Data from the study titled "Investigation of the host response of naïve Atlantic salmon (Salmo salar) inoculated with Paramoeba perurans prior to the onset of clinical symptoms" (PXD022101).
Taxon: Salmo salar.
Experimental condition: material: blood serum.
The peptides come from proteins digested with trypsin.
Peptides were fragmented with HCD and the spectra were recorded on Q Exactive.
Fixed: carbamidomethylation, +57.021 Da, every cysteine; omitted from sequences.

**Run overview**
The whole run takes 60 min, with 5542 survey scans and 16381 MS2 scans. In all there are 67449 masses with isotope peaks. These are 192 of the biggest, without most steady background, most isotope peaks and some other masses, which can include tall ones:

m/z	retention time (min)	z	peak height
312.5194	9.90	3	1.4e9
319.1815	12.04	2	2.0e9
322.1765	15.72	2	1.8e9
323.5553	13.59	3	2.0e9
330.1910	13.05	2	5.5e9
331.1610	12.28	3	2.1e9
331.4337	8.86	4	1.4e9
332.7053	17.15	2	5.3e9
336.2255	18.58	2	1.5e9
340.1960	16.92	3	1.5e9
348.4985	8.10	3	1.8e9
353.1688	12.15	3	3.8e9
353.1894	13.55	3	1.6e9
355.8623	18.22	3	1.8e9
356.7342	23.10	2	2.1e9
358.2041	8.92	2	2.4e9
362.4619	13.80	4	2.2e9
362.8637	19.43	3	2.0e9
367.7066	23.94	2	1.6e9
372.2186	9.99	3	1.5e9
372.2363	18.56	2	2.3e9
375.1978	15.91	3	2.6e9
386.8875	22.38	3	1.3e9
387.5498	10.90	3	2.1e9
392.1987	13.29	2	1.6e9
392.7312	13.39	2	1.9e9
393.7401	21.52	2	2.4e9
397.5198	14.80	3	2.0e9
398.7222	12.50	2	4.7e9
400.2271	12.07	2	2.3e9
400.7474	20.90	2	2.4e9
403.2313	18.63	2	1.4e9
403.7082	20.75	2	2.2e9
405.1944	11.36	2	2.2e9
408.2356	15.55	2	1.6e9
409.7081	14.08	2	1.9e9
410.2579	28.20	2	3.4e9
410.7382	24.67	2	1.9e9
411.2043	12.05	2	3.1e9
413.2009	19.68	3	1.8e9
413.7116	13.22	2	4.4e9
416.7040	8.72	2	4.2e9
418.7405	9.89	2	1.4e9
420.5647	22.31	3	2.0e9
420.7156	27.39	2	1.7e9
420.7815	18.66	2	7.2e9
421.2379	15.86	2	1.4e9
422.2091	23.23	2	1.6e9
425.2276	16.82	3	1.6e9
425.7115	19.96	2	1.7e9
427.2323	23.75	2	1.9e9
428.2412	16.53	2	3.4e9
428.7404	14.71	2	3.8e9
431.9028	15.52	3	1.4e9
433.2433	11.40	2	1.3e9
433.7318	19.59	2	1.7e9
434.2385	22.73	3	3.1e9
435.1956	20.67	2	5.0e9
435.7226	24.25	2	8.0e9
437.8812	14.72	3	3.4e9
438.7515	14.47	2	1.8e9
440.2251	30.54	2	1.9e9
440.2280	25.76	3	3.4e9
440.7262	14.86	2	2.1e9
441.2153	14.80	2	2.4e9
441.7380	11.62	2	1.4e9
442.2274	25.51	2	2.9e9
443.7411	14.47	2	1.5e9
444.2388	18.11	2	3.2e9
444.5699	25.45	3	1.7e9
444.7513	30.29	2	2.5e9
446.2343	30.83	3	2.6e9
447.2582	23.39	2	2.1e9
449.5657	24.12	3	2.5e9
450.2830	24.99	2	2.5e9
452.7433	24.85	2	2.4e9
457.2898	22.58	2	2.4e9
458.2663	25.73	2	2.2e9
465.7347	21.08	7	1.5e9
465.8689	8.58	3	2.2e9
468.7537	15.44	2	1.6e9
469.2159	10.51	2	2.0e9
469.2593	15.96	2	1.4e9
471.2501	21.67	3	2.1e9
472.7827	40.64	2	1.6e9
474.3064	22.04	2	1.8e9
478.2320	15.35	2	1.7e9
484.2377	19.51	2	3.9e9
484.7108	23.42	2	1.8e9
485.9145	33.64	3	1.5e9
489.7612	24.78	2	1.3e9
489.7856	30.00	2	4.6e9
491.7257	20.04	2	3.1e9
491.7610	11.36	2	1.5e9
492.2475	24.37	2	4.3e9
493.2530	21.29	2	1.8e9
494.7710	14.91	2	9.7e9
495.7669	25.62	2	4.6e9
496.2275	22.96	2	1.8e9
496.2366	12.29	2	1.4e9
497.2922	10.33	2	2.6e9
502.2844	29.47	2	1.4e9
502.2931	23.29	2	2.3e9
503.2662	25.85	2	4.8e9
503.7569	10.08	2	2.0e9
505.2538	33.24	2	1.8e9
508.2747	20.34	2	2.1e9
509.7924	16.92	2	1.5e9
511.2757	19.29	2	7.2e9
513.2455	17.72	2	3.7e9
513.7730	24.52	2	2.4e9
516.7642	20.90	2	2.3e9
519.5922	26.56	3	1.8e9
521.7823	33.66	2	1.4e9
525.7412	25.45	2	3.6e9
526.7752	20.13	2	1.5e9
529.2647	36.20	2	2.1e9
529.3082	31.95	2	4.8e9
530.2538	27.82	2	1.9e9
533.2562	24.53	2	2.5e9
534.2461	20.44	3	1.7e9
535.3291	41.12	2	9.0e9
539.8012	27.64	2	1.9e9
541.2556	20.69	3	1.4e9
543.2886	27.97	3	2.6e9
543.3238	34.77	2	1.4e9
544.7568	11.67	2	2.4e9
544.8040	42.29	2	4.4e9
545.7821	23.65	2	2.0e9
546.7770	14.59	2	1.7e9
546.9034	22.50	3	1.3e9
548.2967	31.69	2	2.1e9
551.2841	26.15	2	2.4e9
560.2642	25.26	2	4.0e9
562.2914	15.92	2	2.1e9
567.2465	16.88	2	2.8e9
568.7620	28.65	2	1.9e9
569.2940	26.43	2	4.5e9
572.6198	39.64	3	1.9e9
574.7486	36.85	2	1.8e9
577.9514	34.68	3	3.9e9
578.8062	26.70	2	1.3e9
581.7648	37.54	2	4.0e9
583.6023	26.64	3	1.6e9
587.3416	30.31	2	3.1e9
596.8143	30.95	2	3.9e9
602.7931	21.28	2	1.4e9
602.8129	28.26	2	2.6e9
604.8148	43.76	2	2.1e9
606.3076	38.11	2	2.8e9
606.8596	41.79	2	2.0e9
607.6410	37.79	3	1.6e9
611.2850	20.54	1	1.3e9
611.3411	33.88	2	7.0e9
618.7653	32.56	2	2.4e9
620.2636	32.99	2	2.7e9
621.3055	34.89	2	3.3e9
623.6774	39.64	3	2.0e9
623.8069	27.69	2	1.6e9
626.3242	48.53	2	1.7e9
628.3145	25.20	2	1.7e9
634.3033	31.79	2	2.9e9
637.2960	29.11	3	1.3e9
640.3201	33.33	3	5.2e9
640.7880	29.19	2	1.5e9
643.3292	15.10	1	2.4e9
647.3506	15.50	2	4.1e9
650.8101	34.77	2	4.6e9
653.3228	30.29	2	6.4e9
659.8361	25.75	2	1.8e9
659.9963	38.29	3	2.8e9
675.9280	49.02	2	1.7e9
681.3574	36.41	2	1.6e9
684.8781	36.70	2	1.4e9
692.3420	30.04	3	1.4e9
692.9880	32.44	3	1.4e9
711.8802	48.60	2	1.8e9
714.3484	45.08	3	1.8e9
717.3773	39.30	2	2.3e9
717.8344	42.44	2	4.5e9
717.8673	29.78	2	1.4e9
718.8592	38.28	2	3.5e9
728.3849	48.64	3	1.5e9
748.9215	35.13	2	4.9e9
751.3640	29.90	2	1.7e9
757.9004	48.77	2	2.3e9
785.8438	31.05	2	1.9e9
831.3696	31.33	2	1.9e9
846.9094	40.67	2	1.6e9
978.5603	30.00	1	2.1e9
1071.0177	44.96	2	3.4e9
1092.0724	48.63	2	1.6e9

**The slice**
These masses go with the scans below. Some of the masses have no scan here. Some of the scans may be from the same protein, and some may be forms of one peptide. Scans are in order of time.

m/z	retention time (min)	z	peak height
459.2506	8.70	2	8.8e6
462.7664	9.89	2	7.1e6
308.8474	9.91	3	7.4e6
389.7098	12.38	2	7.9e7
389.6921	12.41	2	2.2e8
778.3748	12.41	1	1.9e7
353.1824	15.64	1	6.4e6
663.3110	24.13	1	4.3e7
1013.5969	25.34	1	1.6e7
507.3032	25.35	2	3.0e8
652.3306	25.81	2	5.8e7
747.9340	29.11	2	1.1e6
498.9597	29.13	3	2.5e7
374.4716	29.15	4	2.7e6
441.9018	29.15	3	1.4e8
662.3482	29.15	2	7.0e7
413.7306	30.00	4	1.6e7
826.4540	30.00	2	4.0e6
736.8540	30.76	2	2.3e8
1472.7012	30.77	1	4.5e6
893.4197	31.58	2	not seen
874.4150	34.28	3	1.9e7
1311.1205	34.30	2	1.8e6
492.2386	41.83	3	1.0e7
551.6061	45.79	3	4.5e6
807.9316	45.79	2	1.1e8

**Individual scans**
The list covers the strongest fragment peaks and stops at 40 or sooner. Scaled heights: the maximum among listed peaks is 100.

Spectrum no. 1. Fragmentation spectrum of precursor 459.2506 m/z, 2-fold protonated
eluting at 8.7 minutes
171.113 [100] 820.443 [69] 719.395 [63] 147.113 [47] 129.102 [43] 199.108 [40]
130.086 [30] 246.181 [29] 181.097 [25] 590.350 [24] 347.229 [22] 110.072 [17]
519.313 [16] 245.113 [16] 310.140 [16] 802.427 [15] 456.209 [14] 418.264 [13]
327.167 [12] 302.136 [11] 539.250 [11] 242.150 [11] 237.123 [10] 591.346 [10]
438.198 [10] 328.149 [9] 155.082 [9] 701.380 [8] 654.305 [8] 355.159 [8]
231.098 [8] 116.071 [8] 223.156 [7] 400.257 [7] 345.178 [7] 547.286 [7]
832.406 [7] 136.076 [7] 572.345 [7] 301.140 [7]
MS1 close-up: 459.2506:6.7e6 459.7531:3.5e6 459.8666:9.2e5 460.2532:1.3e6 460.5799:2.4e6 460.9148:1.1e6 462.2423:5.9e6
Explained peaks:
y1 +K 147.113
y2 +V 246.181
y3 +T 347.229
y4 +A 418.264
y5 +T 519.313
y6 +A 590.350
y7 +E 719.395
y8 +T 820.443
b2 +PT 199.108
b3 +E 328.149
y1-H2O 129.102
y1-NH3 130.086
y4-H2O 400.257
y6-H2O 572.345
y7-H2O 701.380
y8-H2O 802.427
b2-H2O 181.097
b3-H2O 310.140
b7-H2O 654.305
a2 171.113
int(TE) 231.098
int(TEA) 302.136
int(ATAT) 345.178
Top candidate: PTEATATVK (high, 99%)
From: Apolipoprotein B-100 isoform X1 (apobb.1, A0A1S3M8X5)

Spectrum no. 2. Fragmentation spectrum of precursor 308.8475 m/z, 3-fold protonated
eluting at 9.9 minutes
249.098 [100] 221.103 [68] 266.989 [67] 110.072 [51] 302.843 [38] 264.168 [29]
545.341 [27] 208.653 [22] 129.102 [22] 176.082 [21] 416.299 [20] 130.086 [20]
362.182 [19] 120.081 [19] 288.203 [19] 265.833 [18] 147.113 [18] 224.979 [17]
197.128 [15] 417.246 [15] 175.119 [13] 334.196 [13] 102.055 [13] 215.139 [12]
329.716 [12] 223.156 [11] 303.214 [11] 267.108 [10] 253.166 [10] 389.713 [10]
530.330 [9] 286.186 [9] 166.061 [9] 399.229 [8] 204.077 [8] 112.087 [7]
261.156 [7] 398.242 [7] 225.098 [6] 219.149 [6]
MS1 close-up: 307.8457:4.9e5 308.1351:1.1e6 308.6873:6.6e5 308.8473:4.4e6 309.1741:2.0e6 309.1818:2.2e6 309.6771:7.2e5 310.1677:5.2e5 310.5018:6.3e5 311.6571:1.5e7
Explained peaks:
y1 +K 147.113
y4 +REI 545.341
y5++ +L 329.716
y6++ +H 398.242
y6+++ 265.833
b2 +EH 267.108
b6++ 389.713
y1-H2O 129.102
y1-NH3 130.086
y4-H2O++ 264.168
b2-H2O 249.098
b3-H2O 362.182
a1 102.055
prec-H2O+++ 302.843
H immonium 110.072
R-NH3 immonium 112.087
Top candidate: EHLREIK (high, 98%)
From: Apolipoprotein B-100 isoform X1 (apobb.1, A0A1S3M8X5)

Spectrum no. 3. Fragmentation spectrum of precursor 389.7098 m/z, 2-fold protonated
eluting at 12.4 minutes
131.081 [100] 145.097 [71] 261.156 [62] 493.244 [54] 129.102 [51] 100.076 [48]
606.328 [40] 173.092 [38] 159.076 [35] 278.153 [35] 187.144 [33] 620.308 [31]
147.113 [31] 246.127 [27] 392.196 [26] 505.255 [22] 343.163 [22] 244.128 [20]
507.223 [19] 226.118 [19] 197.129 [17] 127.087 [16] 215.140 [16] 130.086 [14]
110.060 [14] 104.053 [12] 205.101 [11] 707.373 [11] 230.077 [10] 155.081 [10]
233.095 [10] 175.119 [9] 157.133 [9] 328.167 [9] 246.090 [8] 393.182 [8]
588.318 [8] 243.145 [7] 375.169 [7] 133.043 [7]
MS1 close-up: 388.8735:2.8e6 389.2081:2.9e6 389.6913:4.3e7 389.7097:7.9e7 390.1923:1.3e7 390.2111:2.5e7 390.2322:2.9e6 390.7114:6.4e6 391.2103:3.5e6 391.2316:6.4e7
Explained peaks:
y1 +K 147.113
y2 +N 261.156
y3 +M 392.196
y4 +T 493.244
y5 +L 606.328
y6 +T 707.373
b2 +AT 173.092
y1-H2O 129.102
y1-NH3 130.086
y2-H2O 243.145
y2-NH3 244.128
y3-NH3 375.169
y5-H2O 588.318
b2-H2O 155.081
a2 145.097
int(TL-CO) 187.144
int(TL-H2O) 197.129
int(TM-CO) 205.101
int(TL) 215.140
int(TM) 233.095
int(MN) 246.090
M immonium 104.053
Top candidate: ATLTMNK (high, 99%)
From: Apolipoprotein B-100 isoform X1 (apobb.1, A0A1S3M8X5)

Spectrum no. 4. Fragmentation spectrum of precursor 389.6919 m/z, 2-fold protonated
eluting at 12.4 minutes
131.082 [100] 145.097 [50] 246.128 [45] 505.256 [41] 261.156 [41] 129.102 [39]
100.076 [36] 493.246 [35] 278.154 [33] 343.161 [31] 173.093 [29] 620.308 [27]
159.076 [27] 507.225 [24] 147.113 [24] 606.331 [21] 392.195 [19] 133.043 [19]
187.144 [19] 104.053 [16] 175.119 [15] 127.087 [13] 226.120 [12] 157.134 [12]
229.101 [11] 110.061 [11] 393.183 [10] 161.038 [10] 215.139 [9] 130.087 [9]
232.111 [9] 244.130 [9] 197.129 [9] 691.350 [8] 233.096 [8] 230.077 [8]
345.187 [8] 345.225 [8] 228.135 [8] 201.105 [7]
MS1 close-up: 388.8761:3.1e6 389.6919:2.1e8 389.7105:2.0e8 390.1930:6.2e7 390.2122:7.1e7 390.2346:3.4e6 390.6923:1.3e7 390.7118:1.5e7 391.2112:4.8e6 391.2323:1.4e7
Explained peaks:
y1 +K 147.113
y2 +M 278.154
y3 +D 393.183
y4 +N 507.225
y5 +L 620.308
y6 +A 691.350
b2 +SA 159.076
y1-H2O 129.102
y1-NH3 130.087
a2 131.082
int(LND) 343.161
M immonium 104.053
Top candidate: SALNDMK (high, 99%)
From: Apolipoprotein B-100 isoform X1 (apobb.1, A0A1S3M8X5)

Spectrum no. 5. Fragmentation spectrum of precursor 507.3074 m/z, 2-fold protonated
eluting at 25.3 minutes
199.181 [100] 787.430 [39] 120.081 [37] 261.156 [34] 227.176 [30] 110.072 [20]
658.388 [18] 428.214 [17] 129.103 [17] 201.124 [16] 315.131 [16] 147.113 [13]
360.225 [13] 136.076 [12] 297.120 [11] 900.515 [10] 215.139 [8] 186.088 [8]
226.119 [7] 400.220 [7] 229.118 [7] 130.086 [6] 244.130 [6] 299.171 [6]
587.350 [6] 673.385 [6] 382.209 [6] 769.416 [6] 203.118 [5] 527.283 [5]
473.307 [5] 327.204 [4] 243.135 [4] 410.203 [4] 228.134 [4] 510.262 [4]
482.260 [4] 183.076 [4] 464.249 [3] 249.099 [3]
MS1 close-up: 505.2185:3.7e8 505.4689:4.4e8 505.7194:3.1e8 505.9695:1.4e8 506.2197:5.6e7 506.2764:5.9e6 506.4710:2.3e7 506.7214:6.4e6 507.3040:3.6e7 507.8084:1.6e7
Explained peaks:
y1 +K 147.113
y2 +N 261.156
y3 +V 360.225
y4 +L 473.307
y5 +N 587.350
y6 +A 658.388
y7 +E 787.430
y8 +L 900.515
b2 +LL 227.176
y1-H2O 129.103
y1-NH3 130.086
y2-NH3 244.130
y7-H2O 769.416
a2 199.181
int(AN) 186.088
int(LE-CO) 215.139
int(NL) 228.134
int(LE) 243.135
int(EAN-H2O) 297.120
int(ANL) 299.171
int(EAN) 315.131
int(NLV) 327.204
int(LEAN) 428.214
Top candidate: LLEANLVNK (fairly high, 90%)
From: Apolipoprotein B-100 isoform X1 (apobb.1, A0A1S3M8X5)

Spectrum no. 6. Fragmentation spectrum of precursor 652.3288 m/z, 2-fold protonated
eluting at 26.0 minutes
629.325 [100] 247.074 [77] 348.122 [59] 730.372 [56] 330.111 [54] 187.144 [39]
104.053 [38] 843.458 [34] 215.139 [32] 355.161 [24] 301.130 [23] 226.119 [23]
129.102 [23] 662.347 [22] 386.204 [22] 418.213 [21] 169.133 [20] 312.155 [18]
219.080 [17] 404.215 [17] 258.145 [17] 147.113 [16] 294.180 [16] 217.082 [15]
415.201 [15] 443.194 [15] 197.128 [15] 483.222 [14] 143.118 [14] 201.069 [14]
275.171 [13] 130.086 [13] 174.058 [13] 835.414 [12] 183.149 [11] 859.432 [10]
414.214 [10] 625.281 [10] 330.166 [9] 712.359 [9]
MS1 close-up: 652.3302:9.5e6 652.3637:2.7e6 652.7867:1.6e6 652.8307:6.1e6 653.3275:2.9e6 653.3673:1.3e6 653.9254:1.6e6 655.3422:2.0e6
Explained peaks:
y1 +K 147.113
y2 +Q 275.171
y3 +E 404.215
y5 +PQ 629.325
y6 +T 730.372
y7 +L 843.458
b2 +MD 247.074
b3 +T 348.122
y1-H2O 129.102
y1-NH3 130.086
y2-NH3 258.145
y3-H2O 386.204
y6-H2O 712.359
b3-H2O 330.111
b4-H2O 443.194
a2 219.080
int(TL-CO) 187.144
int(TL-H2O) 197.128
int(TL) 215.139
int(DT) 217.082
int(PQ) 226.119
int(DTL-H2O) 312.155
int(DTL) 330.166
int(PQE) 355.161
int(PQEQ) 483.222
M immonium 104.053
Top candidate: MDTLLTPQEQK (high, 99%)
From: Apolipoprotein B-100 isoform X1 (apobb.1, A0A1S3M8X5)

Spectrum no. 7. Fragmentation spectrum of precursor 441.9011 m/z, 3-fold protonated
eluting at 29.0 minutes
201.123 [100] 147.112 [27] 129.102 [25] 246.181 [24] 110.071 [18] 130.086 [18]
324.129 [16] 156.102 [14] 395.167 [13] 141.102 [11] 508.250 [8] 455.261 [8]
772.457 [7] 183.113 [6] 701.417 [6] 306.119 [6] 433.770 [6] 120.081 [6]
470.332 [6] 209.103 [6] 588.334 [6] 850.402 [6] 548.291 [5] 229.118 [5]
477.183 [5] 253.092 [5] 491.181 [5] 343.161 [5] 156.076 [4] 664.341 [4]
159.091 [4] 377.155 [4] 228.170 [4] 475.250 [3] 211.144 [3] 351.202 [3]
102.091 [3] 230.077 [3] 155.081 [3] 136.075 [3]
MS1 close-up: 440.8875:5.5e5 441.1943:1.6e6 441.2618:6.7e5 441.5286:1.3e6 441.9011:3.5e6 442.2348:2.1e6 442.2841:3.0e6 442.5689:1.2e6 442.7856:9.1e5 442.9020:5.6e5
Explained peaks:
y1 +K 147.112
y2 +V 246.181
y4 +ND 475.250
y5 +L 588.334
y6 +I 701.417
y7 +A 772.457
y8++ +H 455.261
y10++ +AD 548.291
b2 +DI 229.118
y1-H2O 129.102
y1-NH3 130.086
y2-H2O 228.170
a2 201.123
int(HA) 209.103
int(ND) 230.077
int(DH) 253.092
int(ADH) 324.129
int(LND) 343.161
int(ADHA) 395.167
H immonium 110.071
Top candidate: DIADHAILNDVK (high, 99%)
From: Apolipoprotein B-100 isoform X1 (apobb.1, A0A1S3M8X5)

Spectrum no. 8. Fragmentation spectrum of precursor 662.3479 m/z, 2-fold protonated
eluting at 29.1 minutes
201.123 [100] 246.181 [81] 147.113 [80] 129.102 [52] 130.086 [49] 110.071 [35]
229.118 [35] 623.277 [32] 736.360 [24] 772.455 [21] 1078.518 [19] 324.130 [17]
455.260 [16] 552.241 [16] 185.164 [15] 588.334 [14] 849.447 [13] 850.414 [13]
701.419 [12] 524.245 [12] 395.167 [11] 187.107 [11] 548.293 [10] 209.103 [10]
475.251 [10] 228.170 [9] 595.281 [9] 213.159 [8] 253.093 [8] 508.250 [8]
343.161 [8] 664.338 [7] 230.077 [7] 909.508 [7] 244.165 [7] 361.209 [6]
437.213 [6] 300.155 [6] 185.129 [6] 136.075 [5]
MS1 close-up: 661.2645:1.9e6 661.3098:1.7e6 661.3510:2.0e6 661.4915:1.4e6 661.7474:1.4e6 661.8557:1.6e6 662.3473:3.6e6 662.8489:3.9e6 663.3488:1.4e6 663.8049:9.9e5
The same neutral mass as scan 7, in a different charge state and at about the same time. Shared peaks include scan 7's y1, y2, y4, y5, y6, y7, y8++ and y10++.
Explained peaks:
y1 +K 147.113
y2 +V 246.181
y3 +D 361.209
y4 +N 475.251
y5 +L 588.334
y6 +I 701.419
y7 +A 772.455
y8 +H 909.508
y8++ 455.260
y10++ +AD 548.293
b2 +DI 229.118
b3 +A 300.155
b5 +DH 552.241
b6 +A 623.277
b7 +I 736.360
b8 +L 849.447
b10 +ND 1078.518
y1-H2O 129.102
y1-NH3 130.086
y2-H2O 228.170
a2 201.123
a5 524.245
a6 595.281
int(IA) 185.129
int(HA) 209.103
int(ND) 230.077
int(DH) 253.093
int(ADH) 324.130
int(LND) 343.161
int(ADHA) 395.167
int(IADH) 437.213
H immonium 110.071
Top candidate: DIADHAILNDVK (high, 99%)
From: Apolipoprotein B-100 isoform X1 (apobb.1, A0A1S3M8X5)

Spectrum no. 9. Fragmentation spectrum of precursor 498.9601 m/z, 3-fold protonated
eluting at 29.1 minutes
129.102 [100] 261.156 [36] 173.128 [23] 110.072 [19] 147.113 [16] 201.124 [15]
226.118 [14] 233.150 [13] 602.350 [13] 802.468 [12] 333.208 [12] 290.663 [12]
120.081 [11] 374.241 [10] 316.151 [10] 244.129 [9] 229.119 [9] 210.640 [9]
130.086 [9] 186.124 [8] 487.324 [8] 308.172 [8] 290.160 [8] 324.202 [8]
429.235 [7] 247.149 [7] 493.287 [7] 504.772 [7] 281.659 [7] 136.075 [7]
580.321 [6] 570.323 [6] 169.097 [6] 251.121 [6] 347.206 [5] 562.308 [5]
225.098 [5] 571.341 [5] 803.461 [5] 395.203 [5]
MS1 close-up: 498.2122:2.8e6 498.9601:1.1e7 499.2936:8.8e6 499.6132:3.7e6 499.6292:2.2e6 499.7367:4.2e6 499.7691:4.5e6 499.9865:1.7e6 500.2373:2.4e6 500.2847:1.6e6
Explained peaks:
y1 +K 147.113
y2 +N 261.156
y3 +I 374.241
y4 +L 487.324
y5 +D 602.350
y7 +SI 802.468
y10++ +HSI 570.323
b2 +GK 186.124
b5 +GIH 493.287
b5++ 247.149
b6 +S 580.321
b6++ 290.663
b7++ +I 347.206
b10++ +SID 504.772
y1-H2O 129.102
y1-NH3 130.086
y2-NH3 244.129
b2-NH3 169.097
b3-NH3 226.118
b6-H2O 562.308
b6-H2O++ 281.659
int(SI-CO) 173.128
int(SI) 201.124
int(HS) 225.098
int(ID) 229.119
int(GIH) 308.172
int(SID) 316.151
int(GIHS) 395.203
int(ISID) 429.235
H immonium 110.072
Top candidate: GKGIHSISIDLINK (high, 99%)
From: Apolipoprotein B-100 isoform X1 (apobb.1, A0A1S3M8X5)

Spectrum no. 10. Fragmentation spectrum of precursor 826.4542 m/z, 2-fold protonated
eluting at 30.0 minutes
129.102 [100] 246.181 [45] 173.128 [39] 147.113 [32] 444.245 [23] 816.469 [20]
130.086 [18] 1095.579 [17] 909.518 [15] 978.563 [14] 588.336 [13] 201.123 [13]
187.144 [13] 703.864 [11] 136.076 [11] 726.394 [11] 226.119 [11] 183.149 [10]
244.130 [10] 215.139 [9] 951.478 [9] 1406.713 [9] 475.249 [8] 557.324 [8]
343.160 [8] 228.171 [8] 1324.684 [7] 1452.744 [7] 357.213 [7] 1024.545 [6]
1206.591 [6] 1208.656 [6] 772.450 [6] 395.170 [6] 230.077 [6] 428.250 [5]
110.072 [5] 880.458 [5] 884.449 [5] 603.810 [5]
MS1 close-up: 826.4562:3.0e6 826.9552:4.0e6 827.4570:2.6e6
Against scan 7, the neutral mass is about 328.21 Da heavier. Shared peaks include scan 7's y1, y2, y4, y5 and y7. Shifted by that mass: that scan's b2 to 557.324 (b5 here).
Explained peaks:
y1 +K 147.113
y2 +V 246.181
y4 +ND 475.249
y5 +L 588.336
y7 +AI 772.450
y8 +H 909.518
y9 +D 1024.545
y10 +A 1095.579
y11 +I 1208.656
y13++ +KD 726.394
b2 +TV 201.123
b4 +KD 444.245
b5 +I 557.324
b8 +ADH 880.458
b9 +A 951.478
b13 1406.713
b13++ 703.864
y1-H2O 129.102
y1-NH3 130.086
y2-H2O 228.171
a2 173.128
int(ND) 230.077
int(KD) 244.130
int(LND) 343.160
int(KDI) 357.213
int(KDIA) 428.250
H immonium 110.072
Top candidate: TVKDIADHAILNDVK (high, 99%)
From: Apolipoprotein B-100 isoform X1 (apobb.1, A0A1S3M8X5)

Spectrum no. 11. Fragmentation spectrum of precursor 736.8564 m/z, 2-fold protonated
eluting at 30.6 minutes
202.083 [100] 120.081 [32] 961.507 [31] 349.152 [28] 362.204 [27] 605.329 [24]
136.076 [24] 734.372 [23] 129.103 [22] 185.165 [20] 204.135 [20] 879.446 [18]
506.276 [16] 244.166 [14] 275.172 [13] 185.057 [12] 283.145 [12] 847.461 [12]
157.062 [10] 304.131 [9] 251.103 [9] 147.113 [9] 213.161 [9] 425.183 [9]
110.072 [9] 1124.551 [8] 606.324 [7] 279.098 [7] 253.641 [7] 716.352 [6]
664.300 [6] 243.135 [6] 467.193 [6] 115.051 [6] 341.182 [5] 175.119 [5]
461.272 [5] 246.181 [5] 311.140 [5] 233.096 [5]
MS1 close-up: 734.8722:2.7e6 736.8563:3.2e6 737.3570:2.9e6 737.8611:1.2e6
Explained peaks:
y1 +K 147.113
y2 +G 204.135
y3 +A 275.172
y4 +S 362.204
y5 +V 461.272
y7 +GS 605.329
y8 +E 734.372
y9 +L 847.461
y10 +N 961.507
y11 +Y 1124.551
b2 +SN 202.083
b3 +F 349.152
y1-H2O 129.103
y8-H2O 716.352
b2-NH3 185.057
int(LE) 243.135
int(FY-CO) 283.145
int(FY) 311.140
int(NFY) 425.183
F immonium 120.081
Y immonium 136.076
Top candidate: SNFYNLEGSVSAGK (high, 99%)
From: Apolipoprotein B-100 isoform X1 (apobb.1, A0A1S3M8X5)

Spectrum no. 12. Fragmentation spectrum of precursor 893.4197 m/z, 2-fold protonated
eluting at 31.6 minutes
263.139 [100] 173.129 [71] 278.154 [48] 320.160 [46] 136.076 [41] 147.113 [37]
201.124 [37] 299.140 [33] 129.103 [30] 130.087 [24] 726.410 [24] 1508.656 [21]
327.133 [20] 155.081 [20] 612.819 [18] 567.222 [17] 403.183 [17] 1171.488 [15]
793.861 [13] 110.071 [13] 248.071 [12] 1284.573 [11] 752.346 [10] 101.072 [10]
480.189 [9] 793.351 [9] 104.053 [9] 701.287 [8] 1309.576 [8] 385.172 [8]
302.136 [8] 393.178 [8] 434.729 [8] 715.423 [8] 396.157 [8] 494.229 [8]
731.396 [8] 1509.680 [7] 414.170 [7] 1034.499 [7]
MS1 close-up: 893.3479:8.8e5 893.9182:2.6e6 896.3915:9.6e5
Explained peaks:
y1 +K 147.113
y2 +M 278.154
y3 +D 393.178
y4 +T 494.229
y9 1034.499
y10 +D[+21.9819] 1171.488
y11 +L 1284.573
y14++ +SDV 793.351
b2 +TV 201.124
b4 +SD 403.183
b7 +VLD[+21.9819] 752.346
b14 1508.656
y1-H2O 129.103
y1-NH3 130.087
b4-H2O 385.172
a2 173.129
int(VSD) 302.136
Q immonium 101.072
M immonium 104.053
Top candidate: TVSDVLDQQVGQTDMK + a sodium ion in place of a proton (+21.982 Da) (site open) (fairly high, 90%)
From: Apolipoprotein B-100 isoform X1 (apobb.1, A0A1S3M8X5)

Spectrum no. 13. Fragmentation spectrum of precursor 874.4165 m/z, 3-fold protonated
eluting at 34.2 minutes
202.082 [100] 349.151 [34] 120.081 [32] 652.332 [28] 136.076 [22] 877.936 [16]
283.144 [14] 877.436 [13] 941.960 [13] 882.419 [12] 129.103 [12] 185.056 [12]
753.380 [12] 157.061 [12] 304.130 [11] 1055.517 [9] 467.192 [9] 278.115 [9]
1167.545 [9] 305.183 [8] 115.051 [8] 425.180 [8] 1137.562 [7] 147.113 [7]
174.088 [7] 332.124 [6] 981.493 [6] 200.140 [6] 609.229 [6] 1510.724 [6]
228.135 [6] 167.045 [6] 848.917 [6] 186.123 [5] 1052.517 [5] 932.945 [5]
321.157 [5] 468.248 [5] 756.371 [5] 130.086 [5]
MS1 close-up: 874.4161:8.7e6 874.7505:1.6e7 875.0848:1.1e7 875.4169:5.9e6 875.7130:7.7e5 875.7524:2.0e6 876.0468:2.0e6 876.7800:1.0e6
Against scan 11, the neutral mass is about 1148.53 Da heavier. Recurring here: scan 11's b2, b3 and y1. Moved by the same mass: scan 11's y4 to 1510.724 (y15 here).
Explained peaks:
y1 +K 147.113
y3 +SA 305.183
y4 +Y 468.248
y6 +PS 652.332
y7 +T 753.380
y8 +E 882.419
y9 +V 981.493
y10 +A 1052.517
y11 +D 1167.545
y15 1510.724
y17++ +SV 848.917
y18++ +G 877.436
y19++ +E 941.960
y21++ +NL 1055.517
b2 +SN 202.082
b3 +F 349.151
y1-H2O 129.103
y1-NH3 130.086
y2-H2O 200.140
y19-H2O++ 932.945
b2-NH3 185.056
b3-NH3 332.124
b5-NH3 609.229
a2 174.088
a3 321.157
int(GK) 186.123
int(NL) 228.135
int(YN) 278.115
int(NFY) 425.180
F immonium 120.081
Y immonium 136.076
y18++ M+1 877.936
Top candidate: SNFYNLEGSVSAGKDAVETPSYSAK (high, 99%)
From: Apolipoprotein B-100 isoform X1 (apobb.1, A0A1S3M8X5)

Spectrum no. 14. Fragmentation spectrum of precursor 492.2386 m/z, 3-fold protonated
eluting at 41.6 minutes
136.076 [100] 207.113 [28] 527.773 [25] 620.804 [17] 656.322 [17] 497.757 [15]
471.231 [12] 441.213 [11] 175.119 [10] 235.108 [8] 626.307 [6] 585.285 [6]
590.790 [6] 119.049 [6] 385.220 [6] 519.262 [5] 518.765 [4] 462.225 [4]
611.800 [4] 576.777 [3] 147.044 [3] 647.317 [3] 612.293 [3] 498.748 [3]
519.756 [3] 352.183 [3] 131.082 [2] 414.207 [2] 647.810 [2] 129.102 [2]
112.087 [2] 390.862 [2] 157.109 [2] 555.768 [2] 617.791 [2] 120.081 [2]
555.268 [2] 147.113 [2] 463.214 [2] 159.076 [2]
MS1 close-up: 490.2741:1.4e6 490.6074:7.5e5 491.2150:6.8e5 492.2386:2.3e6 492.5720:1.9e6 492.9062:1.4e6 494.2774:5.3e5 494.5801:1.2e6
Explained peaks: no ion series assigned
Top candidate: no confident match

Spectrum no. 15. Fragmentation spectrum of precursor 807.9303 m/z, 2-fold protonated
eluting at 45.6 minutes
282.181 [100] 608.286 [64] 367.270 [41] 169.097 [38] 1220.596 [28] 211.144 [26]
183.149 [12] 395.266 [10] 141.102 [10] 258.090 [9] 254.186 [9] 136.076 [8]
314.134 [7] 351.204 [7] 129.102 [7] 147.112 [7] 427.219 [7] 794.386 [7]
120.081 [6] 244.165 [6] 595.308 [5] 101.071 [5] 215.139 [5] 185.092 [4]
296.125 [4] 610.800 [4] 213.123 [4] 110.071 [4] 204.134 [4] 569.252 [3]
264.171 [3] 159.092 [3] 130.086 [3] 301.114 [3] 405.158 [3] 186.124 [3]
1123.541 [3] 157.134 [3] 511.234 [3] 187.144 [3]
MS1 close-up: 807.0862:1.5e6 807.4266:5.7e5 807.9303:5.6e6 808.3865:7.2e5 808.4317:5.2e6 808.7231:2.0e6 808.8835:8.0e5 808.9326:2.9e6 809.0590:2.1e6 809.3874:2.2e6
Explained peaks:
y1 +K 147.112
y2 +G 204.134
y3 +F 351.204
y4 +C 511.234
y5 +P 608.286
y7 +SV 794.386
y10 +SEI 1123.541
y11 +P 1220.596
y11++ 610.800
b2 +LP 211.144
b3 +A 282.181
b4 +I 395.266
y1-H2O 129.102
y1-NH3 130.086
y2-H2O 186.124
b3-H2O 264.171
a2 183.149
a3 254.186
a4 367.270
int(PA-CO) 141.102
int(PA) 169.097
int(PS) 185.092
int(PC) 258.090
int(PSE-H2O) 296.125
int(PSE) 314.134
int(PCF) 405.158
int(IPSE) 427.219
int(PAIPSE) 595.308
F immonium 120.081
Top candidate: LPAIPSEISVPCFGK (high, 99%)
From: Apolipoprotein B-100 isoform X1 (apobb.1, A0A1S3M8X5)

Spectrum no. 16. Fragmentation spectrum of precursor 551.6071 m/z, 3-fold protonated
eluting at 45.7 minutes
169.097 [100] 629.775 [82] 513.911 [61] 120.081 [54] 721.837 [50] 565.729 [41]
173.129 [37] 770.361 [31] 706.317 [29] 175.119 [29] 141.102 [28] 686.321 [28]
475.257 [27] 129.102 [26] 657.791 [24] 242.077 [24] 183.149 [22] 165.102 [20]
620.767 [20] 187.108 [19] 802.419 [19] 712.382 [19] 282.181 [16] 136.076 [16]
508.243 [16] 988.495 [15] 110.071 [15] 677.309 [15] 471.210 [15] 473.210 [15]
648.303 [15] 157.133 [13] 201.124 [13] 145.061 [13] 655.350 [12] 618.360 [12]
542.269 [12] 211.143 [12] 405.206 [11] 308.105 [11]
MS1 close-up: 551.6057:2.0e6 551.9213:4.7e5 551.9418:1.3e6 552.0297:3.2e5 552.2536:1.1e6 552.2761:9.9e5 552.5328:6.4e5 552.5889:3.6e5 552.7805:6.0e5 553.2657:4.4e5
Explained peaks:
y11++ 629.775
y12++ +I 686.321
y13++ +A 721.837
y14++ +P 770.361
y14+++ 513.911
b2 +LP 211.143
b3 +A 282.181
y1-H2O 129.102
y2-NH3 187.108
y11-H2O++ 620.767
y12-H2O++ 677.309
a2 183.149
F immonium 120.081
Top candidate: LPAIPSEISVPCFGK and a potassium ion in place of a proton (+37.956 Da), position not fixed by the fragments (very low, 35%)
From: Apolipoprotein B-100 isoform X1 (apobb.1, A0A1S3M8X5), if the peptide is right

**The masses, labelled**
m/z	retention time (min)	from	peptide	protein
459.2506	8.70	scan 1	PTEATATVK	apobb.1
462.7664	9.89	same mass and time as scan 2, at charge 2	EHLREIK	apobb.1
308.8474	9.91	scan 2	EHLREIK	apobb.1
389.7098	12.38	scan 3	ATLTMNK	apobb.1
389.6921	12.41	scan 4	SALNDMK	apobb.1
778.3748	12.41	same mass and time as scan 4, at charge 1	SALNDMK	apobb.1
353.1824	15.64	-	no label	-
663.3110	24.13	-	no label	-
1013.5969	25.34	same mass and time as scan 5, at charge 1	LLEANLVNK	apobb.1
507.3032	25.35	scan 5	LLEANLVNK	apobb.1
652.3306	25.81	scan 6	MDTLLTPQEQK	apobb.1
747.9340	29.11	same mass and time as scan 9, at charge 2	GKGIHSISIDLINK	apobb.1
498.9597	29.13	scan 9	GKGIHSISIDLINK	apobb.1
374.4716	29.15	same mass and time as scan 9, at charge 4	GKGIHSISIDLINK	apobb.1
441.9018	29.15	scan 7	DIADHAILNDVK	apobb.1
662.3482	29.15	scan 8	DIADHAILNDVK	apobb.1
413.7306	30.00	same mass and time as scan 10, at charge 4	TVKDIADHAILNDVK	apobb.1
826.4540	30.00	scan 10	TVKDIADHAILNDVK	apobb.1
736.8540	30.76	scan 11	SNFYNLEGSVSAGK	apobb.1
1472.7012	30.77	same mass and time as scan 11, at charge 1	SNFYNLEGSVSAGK	apobb.1
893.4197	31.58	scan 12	TVSDVLDQQVGQTDMK plus a sodium ion in place of a proton (+21.982 Da), site not determined	apobb.1
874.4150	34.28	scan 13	SNFYNLEGSVSAGKDAVETPSYSAK	apobb.1
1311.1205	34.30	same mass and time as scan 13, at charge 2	SNFYNLEGSVSAGKDAVETPSYSAK	apobb.1
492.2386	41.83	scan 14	no label	-
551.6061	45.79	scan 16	LPAIPSEISVPCFGK plus a potassium ion in place of a proton (+37.956 Da), site not determined (only a guess)	apobb.1, if the peptide is right
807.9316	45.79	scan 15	LPAIPSEISVPCFGK	apobb.1

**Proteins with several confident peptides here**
- Scans 1, 2, 3, 4, 5, 6, 7, 8, 9, 10, 11, 12, 13 and 15: 13 peptides of Apolipoprotein B-100 isoform X1 (apobb.1, A0A1S3M8X5). These scans cover residues 1021-1029, 1063-1076, 1175-1190, 1320-1344, 1606-1612, 1650-1656, 1709-1717, 1874-1884, 2349-2355, 2362-2376 and 2584-2598 of its 3630 residues. Scan 16 may belong here too.